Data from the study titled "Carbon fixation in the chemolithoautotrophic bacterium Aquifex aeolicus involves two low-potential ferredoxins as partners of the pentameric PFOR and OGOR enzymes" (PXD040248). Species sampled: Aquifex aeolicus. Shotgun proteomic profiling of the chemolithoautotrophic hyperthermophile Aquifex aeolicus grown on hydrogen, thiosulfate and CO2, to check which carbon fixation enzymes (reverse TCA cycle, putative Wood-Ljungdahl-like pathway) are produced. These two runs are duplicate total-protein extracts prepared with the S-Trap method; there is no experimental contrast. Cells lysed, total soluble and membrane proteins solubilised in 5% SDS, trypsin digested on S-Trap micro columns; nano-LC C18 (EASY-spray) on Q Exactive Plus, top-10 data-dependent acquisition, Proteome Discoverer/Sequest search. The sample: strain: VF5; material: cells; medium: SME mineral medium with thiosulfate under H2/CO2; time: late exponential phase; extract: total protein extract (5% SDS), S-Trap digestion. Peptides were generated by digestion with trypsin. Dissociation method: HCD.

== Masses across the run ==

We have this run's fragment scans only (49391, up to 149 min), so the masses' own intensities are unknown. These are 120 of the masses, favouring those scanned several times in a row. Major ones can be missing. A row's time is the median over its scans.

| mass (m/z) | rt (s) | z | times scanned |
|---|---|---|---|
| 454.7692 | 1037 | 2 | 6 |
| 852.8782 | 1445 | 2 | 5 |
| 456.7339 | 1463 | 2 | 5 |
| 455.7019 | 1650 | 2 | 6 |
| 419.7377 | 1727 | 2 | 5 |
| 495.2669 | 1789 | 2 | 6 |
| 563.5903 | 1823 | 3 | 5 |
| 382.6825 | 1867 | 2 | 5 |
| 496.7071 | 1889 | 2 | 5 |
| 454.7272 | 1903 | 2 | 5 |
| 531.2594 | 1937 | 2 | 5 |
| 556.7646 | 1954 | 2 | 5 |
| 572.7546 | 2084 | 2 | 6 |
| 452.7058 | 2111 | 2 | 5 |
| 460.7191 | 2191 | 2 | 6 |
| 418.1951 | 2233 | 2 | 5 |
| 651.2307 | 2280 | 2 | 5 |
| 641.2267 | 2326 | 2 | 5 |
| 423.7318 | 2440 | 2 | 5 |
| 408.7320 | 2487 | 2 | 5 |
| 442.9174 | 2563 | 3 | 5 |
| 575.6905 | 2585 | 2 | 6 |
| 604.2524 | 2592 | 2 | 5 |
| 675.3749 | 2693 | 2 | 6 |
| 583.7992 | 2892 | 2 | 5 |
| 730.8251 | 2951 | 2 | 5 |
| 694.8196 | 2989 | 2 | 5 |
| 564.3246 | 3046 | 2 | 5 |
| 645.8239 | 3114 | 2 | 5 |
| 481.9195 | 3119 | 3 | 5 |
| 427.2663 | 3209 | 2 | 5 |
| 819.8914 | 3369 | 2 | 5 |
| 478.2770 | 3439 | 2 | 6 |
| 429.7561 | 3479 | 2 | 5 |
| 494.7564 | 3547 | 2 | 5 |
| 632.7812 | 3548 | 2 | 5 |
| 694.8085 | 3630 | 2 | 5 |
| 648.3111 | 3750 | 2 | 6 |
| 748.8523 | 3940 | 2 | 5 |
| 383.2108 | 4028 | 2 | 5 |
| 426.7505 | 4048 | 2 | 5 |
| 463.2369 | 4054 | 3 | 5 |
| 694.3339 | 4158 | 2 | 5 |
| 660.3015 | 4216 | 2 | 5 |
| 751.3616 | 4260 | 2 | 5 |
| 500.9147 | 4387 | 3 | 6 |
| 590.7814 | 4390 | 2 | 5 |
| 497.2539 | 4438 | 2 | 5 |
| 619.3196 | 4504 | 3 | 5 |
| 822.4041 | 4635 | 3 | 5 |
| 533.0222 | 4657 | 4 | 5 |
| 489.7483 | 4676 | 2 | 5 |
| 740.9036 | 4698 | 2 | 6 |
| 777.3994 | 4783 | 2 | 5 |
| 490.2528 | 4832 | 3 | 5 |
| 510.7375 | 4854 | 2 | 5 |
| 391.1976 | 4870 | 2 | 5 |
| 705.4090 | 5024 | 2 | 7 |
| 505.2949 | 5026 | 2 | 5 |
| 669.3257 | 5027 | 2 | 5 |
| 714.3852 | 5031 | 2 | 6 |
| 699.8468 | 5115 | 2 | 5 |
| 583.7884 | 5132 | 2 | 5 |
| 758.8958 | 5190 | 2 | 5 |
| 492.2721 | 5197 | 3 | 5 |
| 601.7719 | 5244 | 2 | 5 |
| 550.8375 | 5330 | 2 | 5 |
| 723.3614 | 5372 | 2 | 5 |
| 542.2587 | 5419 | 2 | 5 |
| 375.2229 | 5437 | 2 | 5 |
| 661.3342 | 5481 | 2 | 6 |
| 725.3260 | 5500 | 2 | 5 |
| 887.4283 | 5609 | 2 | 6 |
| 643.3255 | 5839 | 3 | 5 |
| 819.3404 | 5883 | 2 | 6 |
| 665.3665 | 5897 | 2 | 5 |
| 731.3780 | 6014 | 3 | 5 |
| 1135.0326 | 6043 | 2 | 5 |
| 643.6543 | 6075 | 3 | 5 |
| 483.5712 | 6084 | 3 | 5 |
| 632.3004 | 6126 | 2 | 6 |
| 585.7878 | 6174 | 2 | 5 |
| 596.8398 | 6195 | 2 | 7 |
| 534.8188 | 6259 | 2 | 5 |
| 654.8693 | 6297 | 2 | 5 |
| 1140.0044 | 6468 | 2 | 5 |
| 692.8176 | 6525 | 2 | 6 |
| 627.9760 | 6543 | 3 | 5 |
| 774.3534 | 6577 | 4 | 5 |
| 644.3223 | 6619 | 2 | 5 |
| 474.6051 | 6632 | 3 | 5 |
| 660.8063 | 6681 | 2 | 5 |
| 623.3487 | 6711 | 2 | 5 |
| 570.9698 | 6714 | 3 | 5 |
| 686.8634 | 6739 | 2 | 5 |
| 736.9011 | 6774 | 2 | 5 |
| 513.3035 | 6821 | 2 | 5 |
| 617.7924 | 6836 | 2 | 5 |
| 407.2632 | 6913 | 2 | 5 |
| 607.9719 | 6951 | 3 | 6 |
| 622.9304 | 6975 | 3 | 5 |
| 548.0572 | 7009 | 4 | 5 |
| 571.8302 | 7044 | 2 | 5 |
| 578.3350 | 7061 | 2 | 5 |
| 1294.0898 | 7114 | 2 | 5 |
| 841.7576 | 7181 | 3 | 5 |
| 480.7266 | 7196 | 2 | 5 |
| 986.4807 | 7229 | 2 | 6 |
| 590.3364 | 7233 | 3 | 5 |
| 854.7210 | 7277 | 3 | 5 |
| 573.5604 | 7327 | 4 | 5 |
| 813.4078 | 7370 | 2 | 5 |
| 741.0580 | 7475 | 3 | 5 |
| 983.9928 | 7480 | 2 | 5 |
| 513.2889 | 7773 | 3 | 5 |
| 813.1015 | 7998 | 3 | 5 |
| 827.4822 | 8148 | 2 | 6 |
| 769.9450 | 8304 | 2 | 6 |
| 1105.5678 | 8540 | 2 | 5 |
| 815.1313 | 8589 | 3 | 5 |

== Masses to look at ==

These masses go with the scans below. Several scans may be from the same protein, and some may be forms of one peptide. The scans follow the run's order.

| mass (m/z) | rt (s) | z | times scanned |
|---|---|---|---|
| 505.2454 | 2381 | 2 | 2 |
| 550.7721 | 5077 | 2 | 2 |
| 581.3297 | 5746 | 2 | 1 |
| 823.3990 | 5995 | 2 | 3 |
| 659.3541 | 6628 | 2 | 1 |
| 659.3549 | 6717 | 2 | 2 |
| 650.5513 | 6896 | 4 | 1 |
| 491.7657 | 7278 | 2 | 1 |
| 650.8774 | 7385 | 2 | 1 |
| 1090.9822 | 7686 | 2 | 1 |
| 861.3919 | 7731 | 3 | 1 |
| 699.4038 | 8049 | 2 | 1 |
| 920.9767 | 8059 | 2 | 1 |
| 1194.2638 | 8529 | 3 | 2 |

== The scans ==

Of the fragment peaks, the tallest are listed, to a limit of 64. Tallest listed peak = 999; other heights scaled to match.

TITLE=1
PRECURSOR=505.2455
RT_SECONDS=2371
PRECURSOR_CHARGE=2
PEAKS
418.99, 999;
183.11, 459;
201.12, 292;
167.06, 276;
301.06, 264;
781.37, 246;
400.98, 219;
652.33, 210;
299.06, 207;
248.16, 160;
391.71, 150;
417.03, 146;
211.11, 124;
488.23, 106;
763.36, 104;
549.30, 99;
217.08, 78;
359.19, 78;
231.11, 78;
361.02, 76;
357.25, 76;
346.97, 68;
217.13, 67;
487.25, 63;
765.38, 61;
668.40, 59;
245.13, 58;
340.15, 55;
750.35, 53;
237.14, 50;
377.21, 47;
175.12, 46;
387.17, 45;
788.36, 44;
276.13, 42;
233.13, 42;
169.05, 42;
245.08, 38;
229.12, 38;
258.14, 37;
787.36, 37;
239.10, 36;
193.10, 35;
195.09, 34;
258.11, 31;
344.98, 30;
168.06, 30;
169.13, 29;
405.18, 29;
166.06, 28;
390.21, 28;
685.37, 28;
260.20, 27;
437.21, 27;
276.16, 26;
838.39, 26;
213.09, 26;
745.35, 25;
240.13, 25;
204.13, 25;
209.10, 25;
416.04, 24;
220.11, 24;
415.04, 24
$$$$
Fragment assignments:
248.16  y2 +TK
377.21  y3 +E
652.33  y5 +FQ
781.37  y6 +E
229.12  b2 +EV
359.19  y3-H2O
487.25  y4-H2O
488.23  y4-NH3
763.36  y6-H2O
211.11  b2-H2O
340.15  b3-H2O
201.12  a2
387.17  internal EFQ-H2O
405.18  internal EFQ
Call: EVEFQETK
Estimated confidence: likely

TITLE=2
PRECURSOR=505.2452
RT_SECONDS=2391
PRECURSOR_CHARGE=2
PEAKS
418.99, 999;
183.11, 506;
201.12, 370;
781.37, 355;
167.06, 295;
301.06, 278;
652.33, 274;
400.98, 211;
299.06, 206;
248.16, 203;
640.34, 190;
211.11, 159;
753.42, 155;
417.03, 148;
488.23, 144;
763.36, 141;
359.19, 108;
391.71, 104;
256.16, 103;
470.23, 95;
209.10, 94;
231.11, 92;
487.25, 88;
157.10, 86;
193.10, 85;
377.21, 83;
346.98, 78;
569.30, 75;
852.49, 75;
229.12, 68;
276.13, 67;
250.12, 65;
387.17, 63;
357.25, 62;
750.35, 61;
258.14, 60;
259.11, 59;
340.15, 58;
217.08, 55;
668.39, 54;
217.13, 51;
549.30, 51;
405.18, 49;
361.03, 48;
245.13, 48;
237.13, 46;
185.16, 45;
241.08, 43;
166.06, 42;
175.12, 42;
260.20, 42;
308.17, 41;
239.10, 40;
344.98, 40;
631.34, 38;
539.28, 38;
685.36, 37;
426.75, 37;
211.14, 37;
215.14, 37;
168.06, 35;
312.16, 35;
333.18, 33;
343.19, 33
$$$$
Fragment assignments:
248.16  y2 +TK
652.33  y5 +FQE
781.37  y6 +E
229.12  b2 +EV
359.19  y3-H2O
487.25  y4-H2O
488.23  y4-NH3
763.36  y6-H2O
211.11  b2-H2O
340.15  b3-H2O
201.12  a2
387.17  internal EFQ-H2O
405.18  internal EFQ
Call: EVEFQETK
Estimated confidence: very likely

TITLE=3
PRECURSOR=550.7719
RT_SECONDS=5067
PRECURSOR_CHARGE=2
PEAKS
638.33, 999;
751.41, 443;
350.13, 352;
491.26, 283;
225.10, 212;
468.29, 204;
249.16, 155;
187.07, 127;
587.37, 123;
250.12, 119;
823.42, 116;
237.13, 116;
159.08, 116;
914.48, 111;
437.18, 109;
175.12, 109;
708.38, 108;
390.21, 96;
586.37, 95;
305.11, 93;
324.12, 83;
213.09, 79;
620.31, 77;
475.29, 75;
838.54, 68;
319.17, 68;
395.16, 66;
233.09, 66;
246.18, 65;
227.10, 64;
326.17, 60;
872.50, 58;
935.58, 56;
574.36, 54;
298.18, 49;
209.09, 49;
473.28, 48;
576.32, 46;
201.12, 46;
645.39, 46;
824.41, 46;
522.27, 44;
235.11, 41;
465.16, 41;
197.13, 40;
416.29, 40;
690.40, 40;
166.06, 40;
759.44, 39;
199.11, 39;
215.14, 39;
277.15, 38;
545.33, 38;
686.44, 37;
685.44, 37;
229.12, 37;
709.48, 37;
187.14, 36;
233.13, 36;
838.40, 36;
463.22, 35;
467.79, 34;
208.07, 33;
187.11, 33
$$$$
Fragment assignments:
175.12  y1 +R
319.17  y3 +GS
390.21  y4 +A
491.26  y5 +T
638.33  y6 +F
751.41  y7 +I
914.48  y8 +Y
187.07  b2 +DA
350.13  b3 +Y
463.22  b4 +I
620.31  y6-H2O
159.08  a2
235.11  internal AY
249.16  internal YI-CO
277.15  internal YI
Call: DAYIFTAGSR
Estimated confidence: near certain

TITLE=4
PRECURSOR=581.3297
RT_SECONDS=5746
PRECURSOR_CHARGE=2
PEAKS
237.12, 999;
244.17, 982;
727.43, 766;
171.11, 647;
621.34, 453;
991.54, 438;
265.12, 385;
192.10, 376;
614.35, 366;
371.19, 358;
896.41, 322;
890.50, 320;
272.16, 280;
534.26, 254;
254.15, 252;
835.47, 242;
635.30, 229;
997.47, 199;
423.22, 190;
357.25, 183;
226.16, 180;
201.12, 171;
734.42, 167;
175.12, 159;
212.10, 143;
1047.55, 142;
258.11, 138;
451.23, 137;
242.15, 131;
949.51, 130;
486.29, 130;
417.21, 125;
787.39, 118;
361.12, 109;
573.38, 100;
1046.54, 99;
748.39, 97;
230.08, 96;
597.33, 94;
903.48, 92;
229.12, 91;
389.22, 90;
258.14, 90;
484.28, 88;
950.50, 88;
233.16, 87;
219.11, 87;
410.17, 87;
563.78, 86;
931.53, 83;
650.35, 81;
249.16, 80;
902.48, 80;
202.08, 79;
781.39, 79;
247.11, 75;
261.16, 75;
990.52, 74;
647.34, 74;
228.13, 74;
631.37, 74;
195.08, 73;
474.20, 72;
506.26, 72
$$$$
Fragment assignments:
244.17  y2 +PK
357.25  y3 +I
486.29  y4 +E
614.35  y5 +Q
727.43  y6 +I
890.50  y7 +Y
991.54  y8 +T
171.11  b2 +GI
272.16  b3 +T
226.16  y2-H2O
597.33  y5-NH3
254.15  b3-H2O
417.21  b4-H2O
371.19  internal IQE
484.28  internal IQEI
506.26  internal TYIQ
534.26  internal YIQE
Call: GITYIQEIPK
Estimated confidence: near certain

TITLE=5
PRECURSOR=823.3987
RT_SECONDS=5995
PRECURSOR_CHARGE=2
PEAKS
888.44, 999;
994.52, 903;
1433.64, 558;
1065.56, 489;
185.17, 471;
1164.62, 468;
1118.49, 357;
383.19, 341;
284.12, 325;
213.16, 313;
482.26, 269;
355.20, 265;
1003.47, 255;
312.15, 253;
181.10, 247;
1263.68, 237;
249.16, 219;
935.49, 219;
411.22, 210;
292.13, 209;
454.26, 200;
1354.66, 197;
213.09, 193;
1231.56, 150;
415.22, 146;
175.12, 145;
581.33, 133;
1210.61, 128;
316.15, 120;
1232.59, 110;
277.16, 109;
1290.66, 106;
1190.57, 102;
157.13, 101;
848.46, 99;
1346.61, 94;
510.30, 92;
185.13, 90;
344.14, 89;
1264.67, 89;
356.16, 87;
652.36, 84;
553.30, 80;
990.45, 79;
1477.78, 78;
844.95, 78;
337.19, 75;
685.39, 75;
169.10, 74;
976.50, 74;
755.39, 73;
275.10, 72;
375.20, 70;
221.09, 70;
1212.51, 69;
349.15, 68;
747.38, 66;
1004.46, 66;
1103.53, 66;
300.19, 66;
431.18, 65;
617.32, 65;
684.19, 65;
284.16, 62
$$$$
Fragment assignments:
175.12  y1 +R
375.20  y3 +AE
617.32  y5 +LE
888.44  y8 +PSS
1003.47  y9 +D
1118.49  y10 +D
1231.56  y11 +L
1346.61  y12 +D
1433.64  y13 +S
213.16  b2 +VI
300.19  b3 +S
415.22  b4 +D
510.30  b5-H2O
185.17  a2
316.15  internal ISD
344.14  internal DLD
431.18  internal SDLD
Call: VISDLDDPSSLEAER
Estimated confidence: near certain
Likely co-fragmented peptide: APDVVVAPAASGSLYTK, 2+, precursor 823.44. Ions: b2 169.10, b3 284.12, b4 383.19, y3 411.22, b5 482.26, b6 581.33, b7 652.36, y7 755.39, y10 994.52, y11 1065.56, y12 1164.62, y15 1477.78

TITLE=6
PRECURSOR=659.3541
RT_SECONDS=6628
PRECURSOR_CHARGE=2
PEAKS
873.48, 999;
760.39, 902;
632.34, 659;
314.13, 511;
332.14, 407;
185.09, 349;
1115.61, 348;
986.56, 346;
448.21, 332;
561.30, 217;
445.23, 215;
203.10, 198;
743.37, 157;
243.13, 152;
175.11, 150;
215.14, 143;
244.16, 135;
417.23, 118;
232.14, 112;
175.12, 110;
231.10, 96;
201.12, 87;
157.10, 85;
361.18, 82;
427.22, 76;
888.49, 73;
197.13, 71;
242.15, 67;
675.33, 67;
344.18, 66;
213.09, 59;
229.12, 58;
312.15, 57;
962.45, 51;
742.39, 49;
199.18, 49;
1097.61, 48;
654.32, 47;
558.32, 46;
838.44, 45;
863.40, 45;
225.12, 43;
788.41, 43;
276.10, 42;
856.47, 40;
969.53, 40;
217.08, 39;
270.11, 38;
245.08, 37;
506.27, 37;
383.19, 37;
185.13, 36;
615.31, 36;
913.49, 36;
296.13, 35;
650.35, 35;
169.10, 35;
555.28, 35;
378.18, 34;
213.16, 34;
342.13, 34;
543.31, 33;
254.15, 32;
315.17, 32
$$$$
Fragment assignments:
175.12  y1 +R
232.14  y2 +G
361.18  y3 +E
448.21  y4 +S
561.30  y5 +L
632.34  y6 +A
760.39  y7 +Q
873.48  y8 +L
986.56  y9 +I
1115.61  y10 +E
203.10  b2 +TT
332.14  b3 +E
445.23  b4 +I
558.32  b5 +L
615.31  y6-NH3
742.39  y7-H2O
743.37  y7-NH3
969.53  y9-NH3
185.09  b2-H2O
314.13  b3-H2O
427.22  b4-H2O
175.11  a2
417.23  a4
650.35  p-H2O 2+
185.13  internal AL
201.12  internal LS
213.09  internal TE-H2O
215.14  internal EI-CO
217.08  internal SE
225.12  internal EI-H2O
231.10  internal TE
242.15  internal LQ
243.13  internal EI
344.18  internal TEI
Call: TTEILQALSEGR
Estimated confidence: near certain

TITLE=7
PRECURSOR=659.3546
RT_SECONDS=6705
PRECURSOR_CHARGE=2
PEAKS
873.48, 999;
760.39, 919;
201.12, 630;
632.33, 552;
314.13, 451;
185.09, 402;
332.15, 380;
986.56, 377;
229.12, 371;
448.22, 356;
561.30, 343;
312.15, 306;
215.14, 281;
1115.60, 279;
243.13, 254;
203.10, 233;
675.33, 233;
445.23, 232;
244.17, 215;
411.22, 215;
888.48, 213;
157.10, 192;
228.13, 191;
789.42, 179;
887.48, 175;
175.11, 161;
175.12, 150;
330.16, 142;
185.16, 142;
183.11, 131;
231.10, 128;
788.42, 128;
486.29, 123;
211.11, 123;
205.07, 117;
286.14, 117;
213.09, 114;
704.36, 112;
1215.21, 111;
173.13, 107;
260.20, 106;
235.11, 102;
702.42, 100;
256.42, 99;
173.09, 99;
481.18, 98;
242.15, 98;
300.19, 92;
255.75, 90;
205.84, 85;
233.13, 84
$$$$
The same precursor as scan 6. Shared peaks include scan 6's y1, y4, y5, y6, y7, y8, y9 and y10.
Fragment assignments:
175.12  y1 +R
448.22  y4 +SEG
561.30  y5 +L
632.33  y6 +A
760.39  y7 +Q
873.48  y8 +L
986.56  y9 +I
1115.60  y10 +E
203.10  b2 +TT
332.15  b3 +E
445.23  b4 +I
185.09  b2-H2O
314.13  b3-H2O
175.11  a2
173.13  internal LS-CO
183.11  internal LS-H2O
201.12  internal LS
213.09  internal TE-H2O
215.14  internal EI-CO
231.10  internal TE
242.15  internal LQ
243.13  internal EI
312.15  internal LSE-H2O
330.16  internal LSE
Call: TTEILQALSEGR
Estimated confidence: near certain

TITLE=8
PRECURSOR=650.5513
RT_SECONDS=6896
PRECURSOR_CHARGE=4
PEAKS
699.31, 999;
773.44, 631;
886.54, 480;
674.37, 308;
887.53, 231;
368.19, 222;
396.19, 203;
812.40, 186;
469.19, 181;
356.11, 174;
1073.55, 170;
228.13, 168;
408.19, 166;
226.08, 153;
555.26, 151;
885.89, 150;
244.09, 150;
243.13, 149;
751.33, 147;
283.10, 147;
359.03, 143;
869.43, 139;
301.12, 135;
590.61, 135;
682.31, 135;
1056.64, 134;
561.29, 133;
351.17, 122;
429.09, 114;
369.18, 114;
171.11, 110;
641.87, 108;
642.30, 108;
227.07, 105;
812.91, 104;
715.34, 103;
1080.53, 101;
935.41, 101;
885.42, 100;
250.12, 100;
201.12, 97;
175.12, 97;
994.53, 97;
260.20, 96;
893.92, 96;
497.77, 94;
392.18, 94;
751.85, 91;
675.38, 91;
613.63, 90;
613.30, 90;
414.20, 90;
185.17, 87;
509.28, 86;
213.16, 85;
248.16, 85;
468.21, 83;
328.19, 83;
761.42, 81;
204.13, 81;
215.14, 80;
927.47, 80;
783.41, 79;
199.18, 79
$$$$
Fragment assignments:
248.16  y2 +TK
408.19  y3 +C[Carbamidomethyl]
555.26  y4 +F
642.30  y5 +S
699.31  y6 +G
812.40  y7 +I
869.43  y8 +G
1080.53  y10 +PN
715.34  y13 2+ +PHD
893.92  y16 2+ +YGH
244.09  b2 +QD
682.31  b19 3+
226.08  b2-H2O
227.07  b2-NH3
356.11  b3-NH3
468.21  b4-H2O
469.19  b4-NH3
751.33  b13-H2O 2+
885.89  b16-NH3 2+
228.13  internal GIG
328.19  internal LVD
392.18  internal DLY
Call: QDELVDLYGHPHDPNGIGSFC[Carbamidomethyl]TK
Estimated confidence: near certain
Likely co-fragmented peptide: ENGLIVIEEVGK, 2+, precursor 650.36. Ions: y2 204.13, b3 301.12, b4 414.20, y5 561.29, y6 674.37, y7 773.44

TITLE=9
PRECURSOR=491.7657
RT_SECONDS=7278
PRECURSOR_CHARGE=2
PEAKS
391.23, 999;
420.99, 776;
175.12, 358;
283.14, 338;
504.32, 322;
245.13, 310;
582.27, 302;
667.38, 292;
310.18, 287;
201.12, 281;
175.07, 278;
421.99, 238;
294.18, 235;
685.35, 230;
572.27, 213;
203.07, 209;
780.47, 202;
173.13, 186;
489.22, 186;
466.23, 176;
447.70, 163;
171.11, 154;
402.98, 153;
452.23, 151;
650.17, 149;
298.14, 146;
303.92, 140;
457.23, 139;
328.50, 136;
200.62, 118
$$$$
Fragment assignments:
294.18  y2 +FK
391.23  y3 +P
504.32  y4 +L
667.38  y5 +Y
780.47  y6 +L
203.07  b2 +DS
298.14  b3-H2O
175.07  a2
Call: DSLYLPFK
Estimated confidence: near certain

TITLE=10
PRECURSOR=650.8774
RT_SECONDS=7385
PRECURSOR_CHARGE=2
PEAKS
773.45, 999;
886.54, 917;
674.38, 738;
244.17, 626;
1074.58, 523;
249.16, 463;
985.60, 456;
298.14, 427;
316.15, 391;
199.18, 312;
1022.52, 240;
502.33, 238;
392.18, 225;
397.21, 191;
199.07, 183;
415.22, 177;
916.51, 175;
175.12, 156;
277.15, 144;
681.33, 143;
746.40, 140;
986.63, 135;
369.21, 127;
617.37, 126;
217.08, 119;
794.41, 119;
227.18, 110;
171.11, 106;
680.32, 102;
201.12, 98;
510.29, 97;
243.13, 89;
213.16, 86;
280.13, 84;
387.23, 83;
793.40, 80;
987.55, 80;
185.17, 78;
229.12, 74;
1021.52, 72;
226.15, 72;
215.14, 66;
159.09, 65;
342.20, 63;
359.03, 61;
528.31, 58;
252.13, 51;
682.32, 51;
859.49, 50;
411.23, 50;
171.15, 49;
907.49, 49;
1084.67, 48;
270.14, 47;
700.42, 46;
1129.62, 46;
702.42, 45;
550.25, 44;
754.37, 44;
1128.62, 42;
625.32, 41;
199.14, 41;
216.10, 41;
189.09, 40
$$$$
Fragment assignments:
175.12  y1 +R
502.33  y4 +TLL
617.37  y5 +D
674.38  y6 +G
773.45  y7 +V
387.23  y7 2+
886.54  y8 +I
985.60  y9 +V
1084.67  y10 +V
217.08  b2 +ES
316.15  b3 +V
415.22  b4 +V
528.31  b5 +I
199.07  b2-H2O
298.14  b3-H2O
397.21  b4-H2O
510.29  b5-H2O
189.09  a2
171.15  internal VV-CO
185.17  internal VI-CO
199.14  internal VV
199.18  internal LL-CO
213.16  internal VI
215.14  internal TL
227.18  internal LL
Call: ESVVIVGDTLLR
Estimated confidence: near certain
Likely co-fragmented peptide: YIDILGTYDPK, 2+, precursor 649.34. Ions: y2 244.17, b2 277.15, b3 392.18, y6 680.32, y7 793.40, y9 1021.52

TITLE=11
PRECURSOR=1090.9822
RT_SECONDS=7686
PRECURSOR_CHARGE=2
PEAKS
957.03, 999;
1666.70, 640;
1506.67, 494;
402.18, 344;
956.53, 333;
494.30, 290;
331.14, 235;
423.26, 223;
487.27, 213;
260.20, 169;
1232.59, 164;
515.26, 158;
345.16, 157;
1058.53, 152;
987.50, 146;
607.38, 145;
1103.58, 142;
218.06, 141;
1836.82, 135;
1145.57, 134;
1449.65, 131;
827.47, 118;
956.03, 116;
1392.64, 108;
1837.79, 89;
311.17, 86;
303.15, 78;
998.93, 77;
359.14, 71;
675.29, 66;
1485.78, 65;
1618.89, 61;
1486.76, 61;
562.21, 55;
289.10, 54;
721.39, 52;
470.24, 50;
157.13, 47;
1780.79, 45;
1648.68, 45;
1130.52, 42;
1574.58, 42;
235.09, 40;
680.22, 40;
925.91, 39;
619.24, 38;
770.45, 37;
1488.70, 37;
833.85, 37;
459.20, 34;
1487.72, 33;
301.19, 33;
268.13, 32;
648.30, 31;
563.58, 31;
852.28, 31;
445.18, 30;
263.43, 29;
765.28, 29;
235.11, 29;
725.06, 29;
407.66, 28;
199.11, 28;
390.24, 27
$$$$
Fragment assignments:
260.20  y2 +LK
423.26  y3 +Y
494.30  y4 +A
607.38  y5 +I
770.45  y6 +Y
827.47  y7 +G
987.50  y8 +C[Carbamidomethyl]
1058.53  y9 +A
1145.57  y10 +S
1232.59  y11 +S
1392.64  y12 +C[Carbamidomethyl]
1449.65  y13 +G
1506.67  y14 +G
1666.70  y15 +C[Carbamidomethyl]
833.85  y15 2+
1836.82  y17 +GI
998.93  y18 2+ +C[Carbamidomethyl]
345.16  b3 +ALC[Carbamidomethyl]
402.18  b4 +G
515.26  b5 +I
675.29  b6 +C[Carbamidomethyl]
1574.58  b15
1648.68  y15-H2O
157.13  a2
487.27  a5
218.06  internal C[Carbamidomethyl]G
235.11  internal AY
289.10  internal AC[Carbamidomethyl]G
331.14  internal LC[Carbamidomethyl]G
Call: ALC[Carbamidomethyl]GIC[Carbamidomethyl]GGC[Carbamidomethyl]SSAC[Carbamidomethyl]GYIAYLK
Estimated confidence: near certain

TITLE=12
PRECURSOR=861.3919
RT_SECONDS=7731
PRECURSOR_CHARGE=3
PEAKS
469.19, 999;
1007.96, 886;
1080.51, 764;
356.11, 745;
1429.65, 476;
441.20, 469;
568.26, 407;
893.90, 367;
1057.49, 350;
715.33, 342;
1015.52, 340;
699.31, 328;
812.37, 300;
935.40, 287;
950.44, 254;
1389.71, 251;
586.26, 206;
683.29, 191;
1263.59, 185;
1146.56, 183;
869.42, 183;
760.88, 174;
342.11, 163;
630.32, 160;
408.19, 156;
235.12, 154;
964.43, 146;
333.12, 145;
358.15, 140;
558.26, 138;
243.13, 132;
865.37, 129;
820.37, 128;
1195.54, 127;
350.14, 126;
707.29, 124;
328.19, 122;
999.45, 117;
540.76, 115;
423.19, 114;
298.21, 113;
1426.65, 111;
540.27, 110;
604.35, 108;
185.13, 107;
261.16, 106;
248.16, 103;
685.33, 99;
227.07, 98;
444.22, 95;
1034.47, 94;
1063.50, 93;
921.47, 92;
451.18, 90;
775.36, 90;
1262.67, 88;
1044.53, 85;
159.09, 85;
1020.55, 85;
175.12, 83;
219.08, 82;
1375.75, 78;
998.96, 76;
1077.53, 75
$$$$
Against scan 8, this peptide measures about 17.02 Da lighter. The peaks in common include that scan's y2, y3, y6, y8, y10, y13 2+ and y16 2+. Shifted by that mass: that scan's b2 to 227.07.
Fragment assignments:
248.16  y2 +TK
408.19  y3 +C[Carbamidomethyl]
699.31  y6 +GSF
869.42  y8 +GI
1080.51  y10 +PN
540.76  y10 2+
1195.54  y11 +D
1429.65  y13 +PH
715.33  y13 2+
812.37  y15 2+ +GH
893.90  y16 2+ +Y
950.44  y17 2+ +L
1007.96  y18 2+ +D
1057.49  y19 2+ +V
227.07  b2 +[Gln->pyro-Glu]-QD
356.11  b3 +E
469.19  b4 +L
568.26  b5 +V
683.29  b6 +D
998.96  y18-H2O 2+
451.18  b4-H2O
441.20  a4
540.27  a5
235.12  internal HP
243.13  internal EL
328.19  internal LVD
350.14  internal PHD
358.15  internal YGH
Call: [Gln->pyro-Glu]-QDELVDLYGHPHDPNGIGSFC[Carbamidomethyl]TK
Estimated confidence: near certain

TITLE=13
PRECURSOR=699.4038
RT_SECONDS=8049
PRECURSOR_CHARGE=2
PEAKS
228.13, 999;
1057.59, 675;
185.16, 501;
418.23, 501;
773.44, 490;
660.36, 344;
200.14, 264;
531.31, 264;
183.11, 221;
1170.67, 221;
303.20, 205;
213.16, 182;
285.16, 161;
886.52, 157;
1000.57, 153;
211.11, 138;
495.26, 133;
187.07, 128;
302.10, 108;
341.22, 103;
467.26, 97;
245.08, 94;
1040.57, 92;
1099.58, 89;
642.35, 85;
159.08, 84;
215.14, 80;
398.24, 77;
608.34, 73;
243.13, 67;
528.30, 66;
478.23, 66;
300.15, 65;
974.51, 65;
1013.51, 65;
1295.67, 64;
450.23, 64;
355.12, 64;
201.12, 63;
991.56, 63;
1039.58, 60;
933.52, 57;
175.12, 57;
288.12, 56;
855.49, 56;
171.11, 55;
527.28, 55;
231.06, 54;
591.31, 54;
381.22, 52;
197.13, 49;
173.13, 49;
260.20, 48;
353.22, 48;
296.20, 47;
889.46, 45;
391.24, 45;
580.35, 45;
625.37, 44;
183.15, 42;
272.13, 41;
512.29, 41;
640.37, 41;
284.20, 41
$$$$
Fragment assignments:
303.20  y3 +GVK
418.23  y4 +N[Deamidated]
531.31  y5 +I
660.36  y6 +E
773.44  y7 +I
886.52  y8 +L
1000.57  y9 +N
1057.59  y10 +G
1170.67  y11 +I
228.13  b2 +LN
341.22  b3 +I
398.24  b4 +G
512.29  b5 +N
625.37  b6 +L
642.35  y6-H2O
1039.58  y10-H2O
1040.57  y10-NH3
211.11  b2-NH3
381.22  b4-NH3
495.26  b5-NH3
608.34  b6-NH3
200.14  a2
171.11  internal IG
215.14  internal IE-CO
243.13  internal IE
272.13  internal N[Deamidated]GV
285.16  internal NIG
Call: LNIGNLIEIN[Deamidated]GVK
Estimated confidence: near certain

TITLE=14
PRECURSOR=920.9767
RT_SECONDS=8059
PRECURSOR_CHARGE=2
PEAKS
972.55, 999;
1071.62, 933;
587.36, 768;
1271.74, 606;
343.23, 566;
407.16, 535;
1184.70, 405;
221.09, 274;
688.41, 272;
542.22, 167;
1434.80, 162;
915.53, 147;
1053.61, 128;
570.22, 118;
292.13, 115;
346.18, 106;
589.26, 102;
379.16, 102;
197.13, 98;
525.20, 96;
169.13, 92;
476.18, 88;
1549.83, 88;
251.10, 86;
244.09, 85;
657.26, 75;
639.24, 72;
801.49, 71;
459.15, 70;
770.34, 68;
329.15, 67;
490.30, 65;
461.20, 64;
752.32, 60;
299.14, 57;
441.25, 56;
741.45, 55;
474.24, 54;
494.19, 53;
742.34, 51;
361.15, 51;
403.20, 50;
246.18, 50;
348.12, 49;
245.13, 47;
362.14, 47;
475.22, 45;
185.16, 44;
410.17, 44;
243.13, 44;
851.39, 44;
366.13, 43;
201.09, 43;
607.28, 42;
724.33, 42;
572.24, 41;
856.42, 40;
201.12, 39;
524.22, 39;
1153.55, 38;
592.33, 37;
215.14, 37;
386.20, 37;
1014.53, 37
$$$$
Fragment assignments:
246.18  y2 +VK
343.23  y3 +P
490.30  y4 +F
587.36  y5 +P
688.41  y6 +T
801.49  y7 +I
915.53  y8 +N
972.55  y9 +G
1071.62  y10 +V
1184.70  y11 +I
1271.74  y12 +S
1434.80  y13 +Y
1549.83  y14 +D
221.09  b2 +YG
292.13  b3 +A
407.16  b4 +D
570.22  b5 +Y
657.26  b6 +S
770.34  b7 +I
1153.55  b11
1053.61  y10-H2O
639.24  b6-H2O
752.32  b7-H2O
851.39  b8-H2O
379.16  a4
542.22  a5
742.34  a7
169.13  internal PV-CO
197.13  internal PV
201.12  internal SI
215.14  internal IT
244.09  internal GAD
245.13  internal PF
251.10  internal YS
346.18  internal TPF
348.12  internal DYS-H2O
366.13  internal DYS
386.20  internal GNIT
441.25  internal PFPV
Call: YGADYSIVGNITPFPVK
Estimated confidence: near certain

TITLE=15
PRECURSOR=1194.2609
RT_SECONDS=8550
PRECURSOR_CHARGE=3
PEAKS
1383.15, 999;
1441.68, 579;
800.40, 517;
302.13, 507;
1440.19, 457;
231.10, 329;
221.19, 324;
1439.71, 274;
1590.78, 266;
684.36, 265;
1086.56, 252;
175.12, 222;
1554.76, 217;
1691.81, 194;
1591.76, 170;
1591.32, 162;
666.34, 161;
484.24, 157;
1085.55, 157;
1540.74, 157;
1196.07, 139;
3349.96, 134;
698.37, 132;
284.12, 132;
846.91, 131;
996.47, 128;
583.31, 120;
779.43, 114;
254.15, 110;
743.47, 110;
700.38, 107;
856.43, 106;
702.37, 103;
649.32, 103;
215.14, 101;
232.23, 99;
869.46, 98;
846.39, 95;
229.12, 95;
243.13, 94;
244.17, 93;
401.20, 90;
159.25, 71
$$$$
Fragment assignments: nothing assigned
Call: none found

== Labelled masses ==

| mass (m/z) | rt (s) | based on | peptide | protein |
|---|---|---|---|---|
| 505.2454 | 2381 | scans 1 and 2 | EVEFQETK | 4Fe-4S Mo/W bis-MGD-type domain-containing protein (O66518) |
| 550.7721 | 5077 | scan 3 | DAYIFTAGSR | 4Fe-4S Mo/W bis-MGD-type domain-containing protein (O66518) |
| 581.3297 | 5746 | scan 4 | GITYIQEIPK | 4Fe-4S Mo/W bis-MGD-type domain-containing protein (O66518) |
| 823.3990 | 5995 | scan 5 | VISDLDDPSSLEAER | gspD |
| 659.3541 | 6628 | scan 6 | TTEILQALSEGR | 4Fe-4S Mo/W bis-MGD-type domain-containing protein (O66518) |
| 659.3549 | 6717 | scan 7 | TTEILQALSEGR | 4Fe-4S Mo/W bis-MGD-type domain-containing protein (O66518) |
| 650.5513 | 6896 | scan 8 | QDELVDLYGHPHDPNGIGSFC[Carbamidomethyl]TK | 4Fe-4S Mo/W bis-MGD-type domain-containing protein (O66518) |
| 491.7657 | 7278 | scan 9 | DSLYLPFK | 4Fe-4S Mo/W bis-MGD-type domain-containing protein (O66518) |
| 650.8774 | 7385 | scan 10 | ESVVIVGDTLLR | 4Fe-4S Mo/W bis-MGD-type domain-containing protein (O66518) |
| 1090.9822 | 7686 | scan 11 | ALC[Carbamidomethyl]GIC[Carbamidomethyl]GGC[Carbamidomethyl]SSAC[Carbamidomethyl]GYIAYLK | 4Fe-4S Mo/W bis-MGD-type domain-containing protein (O66518) |
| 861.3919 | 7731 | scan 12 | [Gln->pyro-Glu]-QDELVDLYGHPHDPNGIGSFC[Carbamidomethyl]TK | 4Fe-4S Mo/W bis-MGD-type domain-containing protein (O66518) |
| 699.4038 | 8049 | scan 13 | LNIGNLIEIN[Deamidated]GVK | 4Fe-4S Mo/W bis-MGD-type domain-containing protein (O66518) |
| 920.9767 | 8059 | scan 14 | YGADYSIVGNITPFPVK | 4Fe-4S Mo/W bis-MGD-type domain-containing protein (O66518) |
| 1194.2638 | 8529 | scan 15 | unknown | - |

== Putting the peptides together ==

- Scans 2, 3, 4, 6, 7, 8, 9, 10, 11, 12, 13 and 14: 10 peptides of 4Fe-4S Mo/W bis-MGD-type domain-containing protein (aq_116, O66518). These scans cover residues 18-70, 88-95, 132-139, 179-188, 207-218, 233-244, 262-278 and 458-470 of its 520 residues. Scan 1 may belong here too.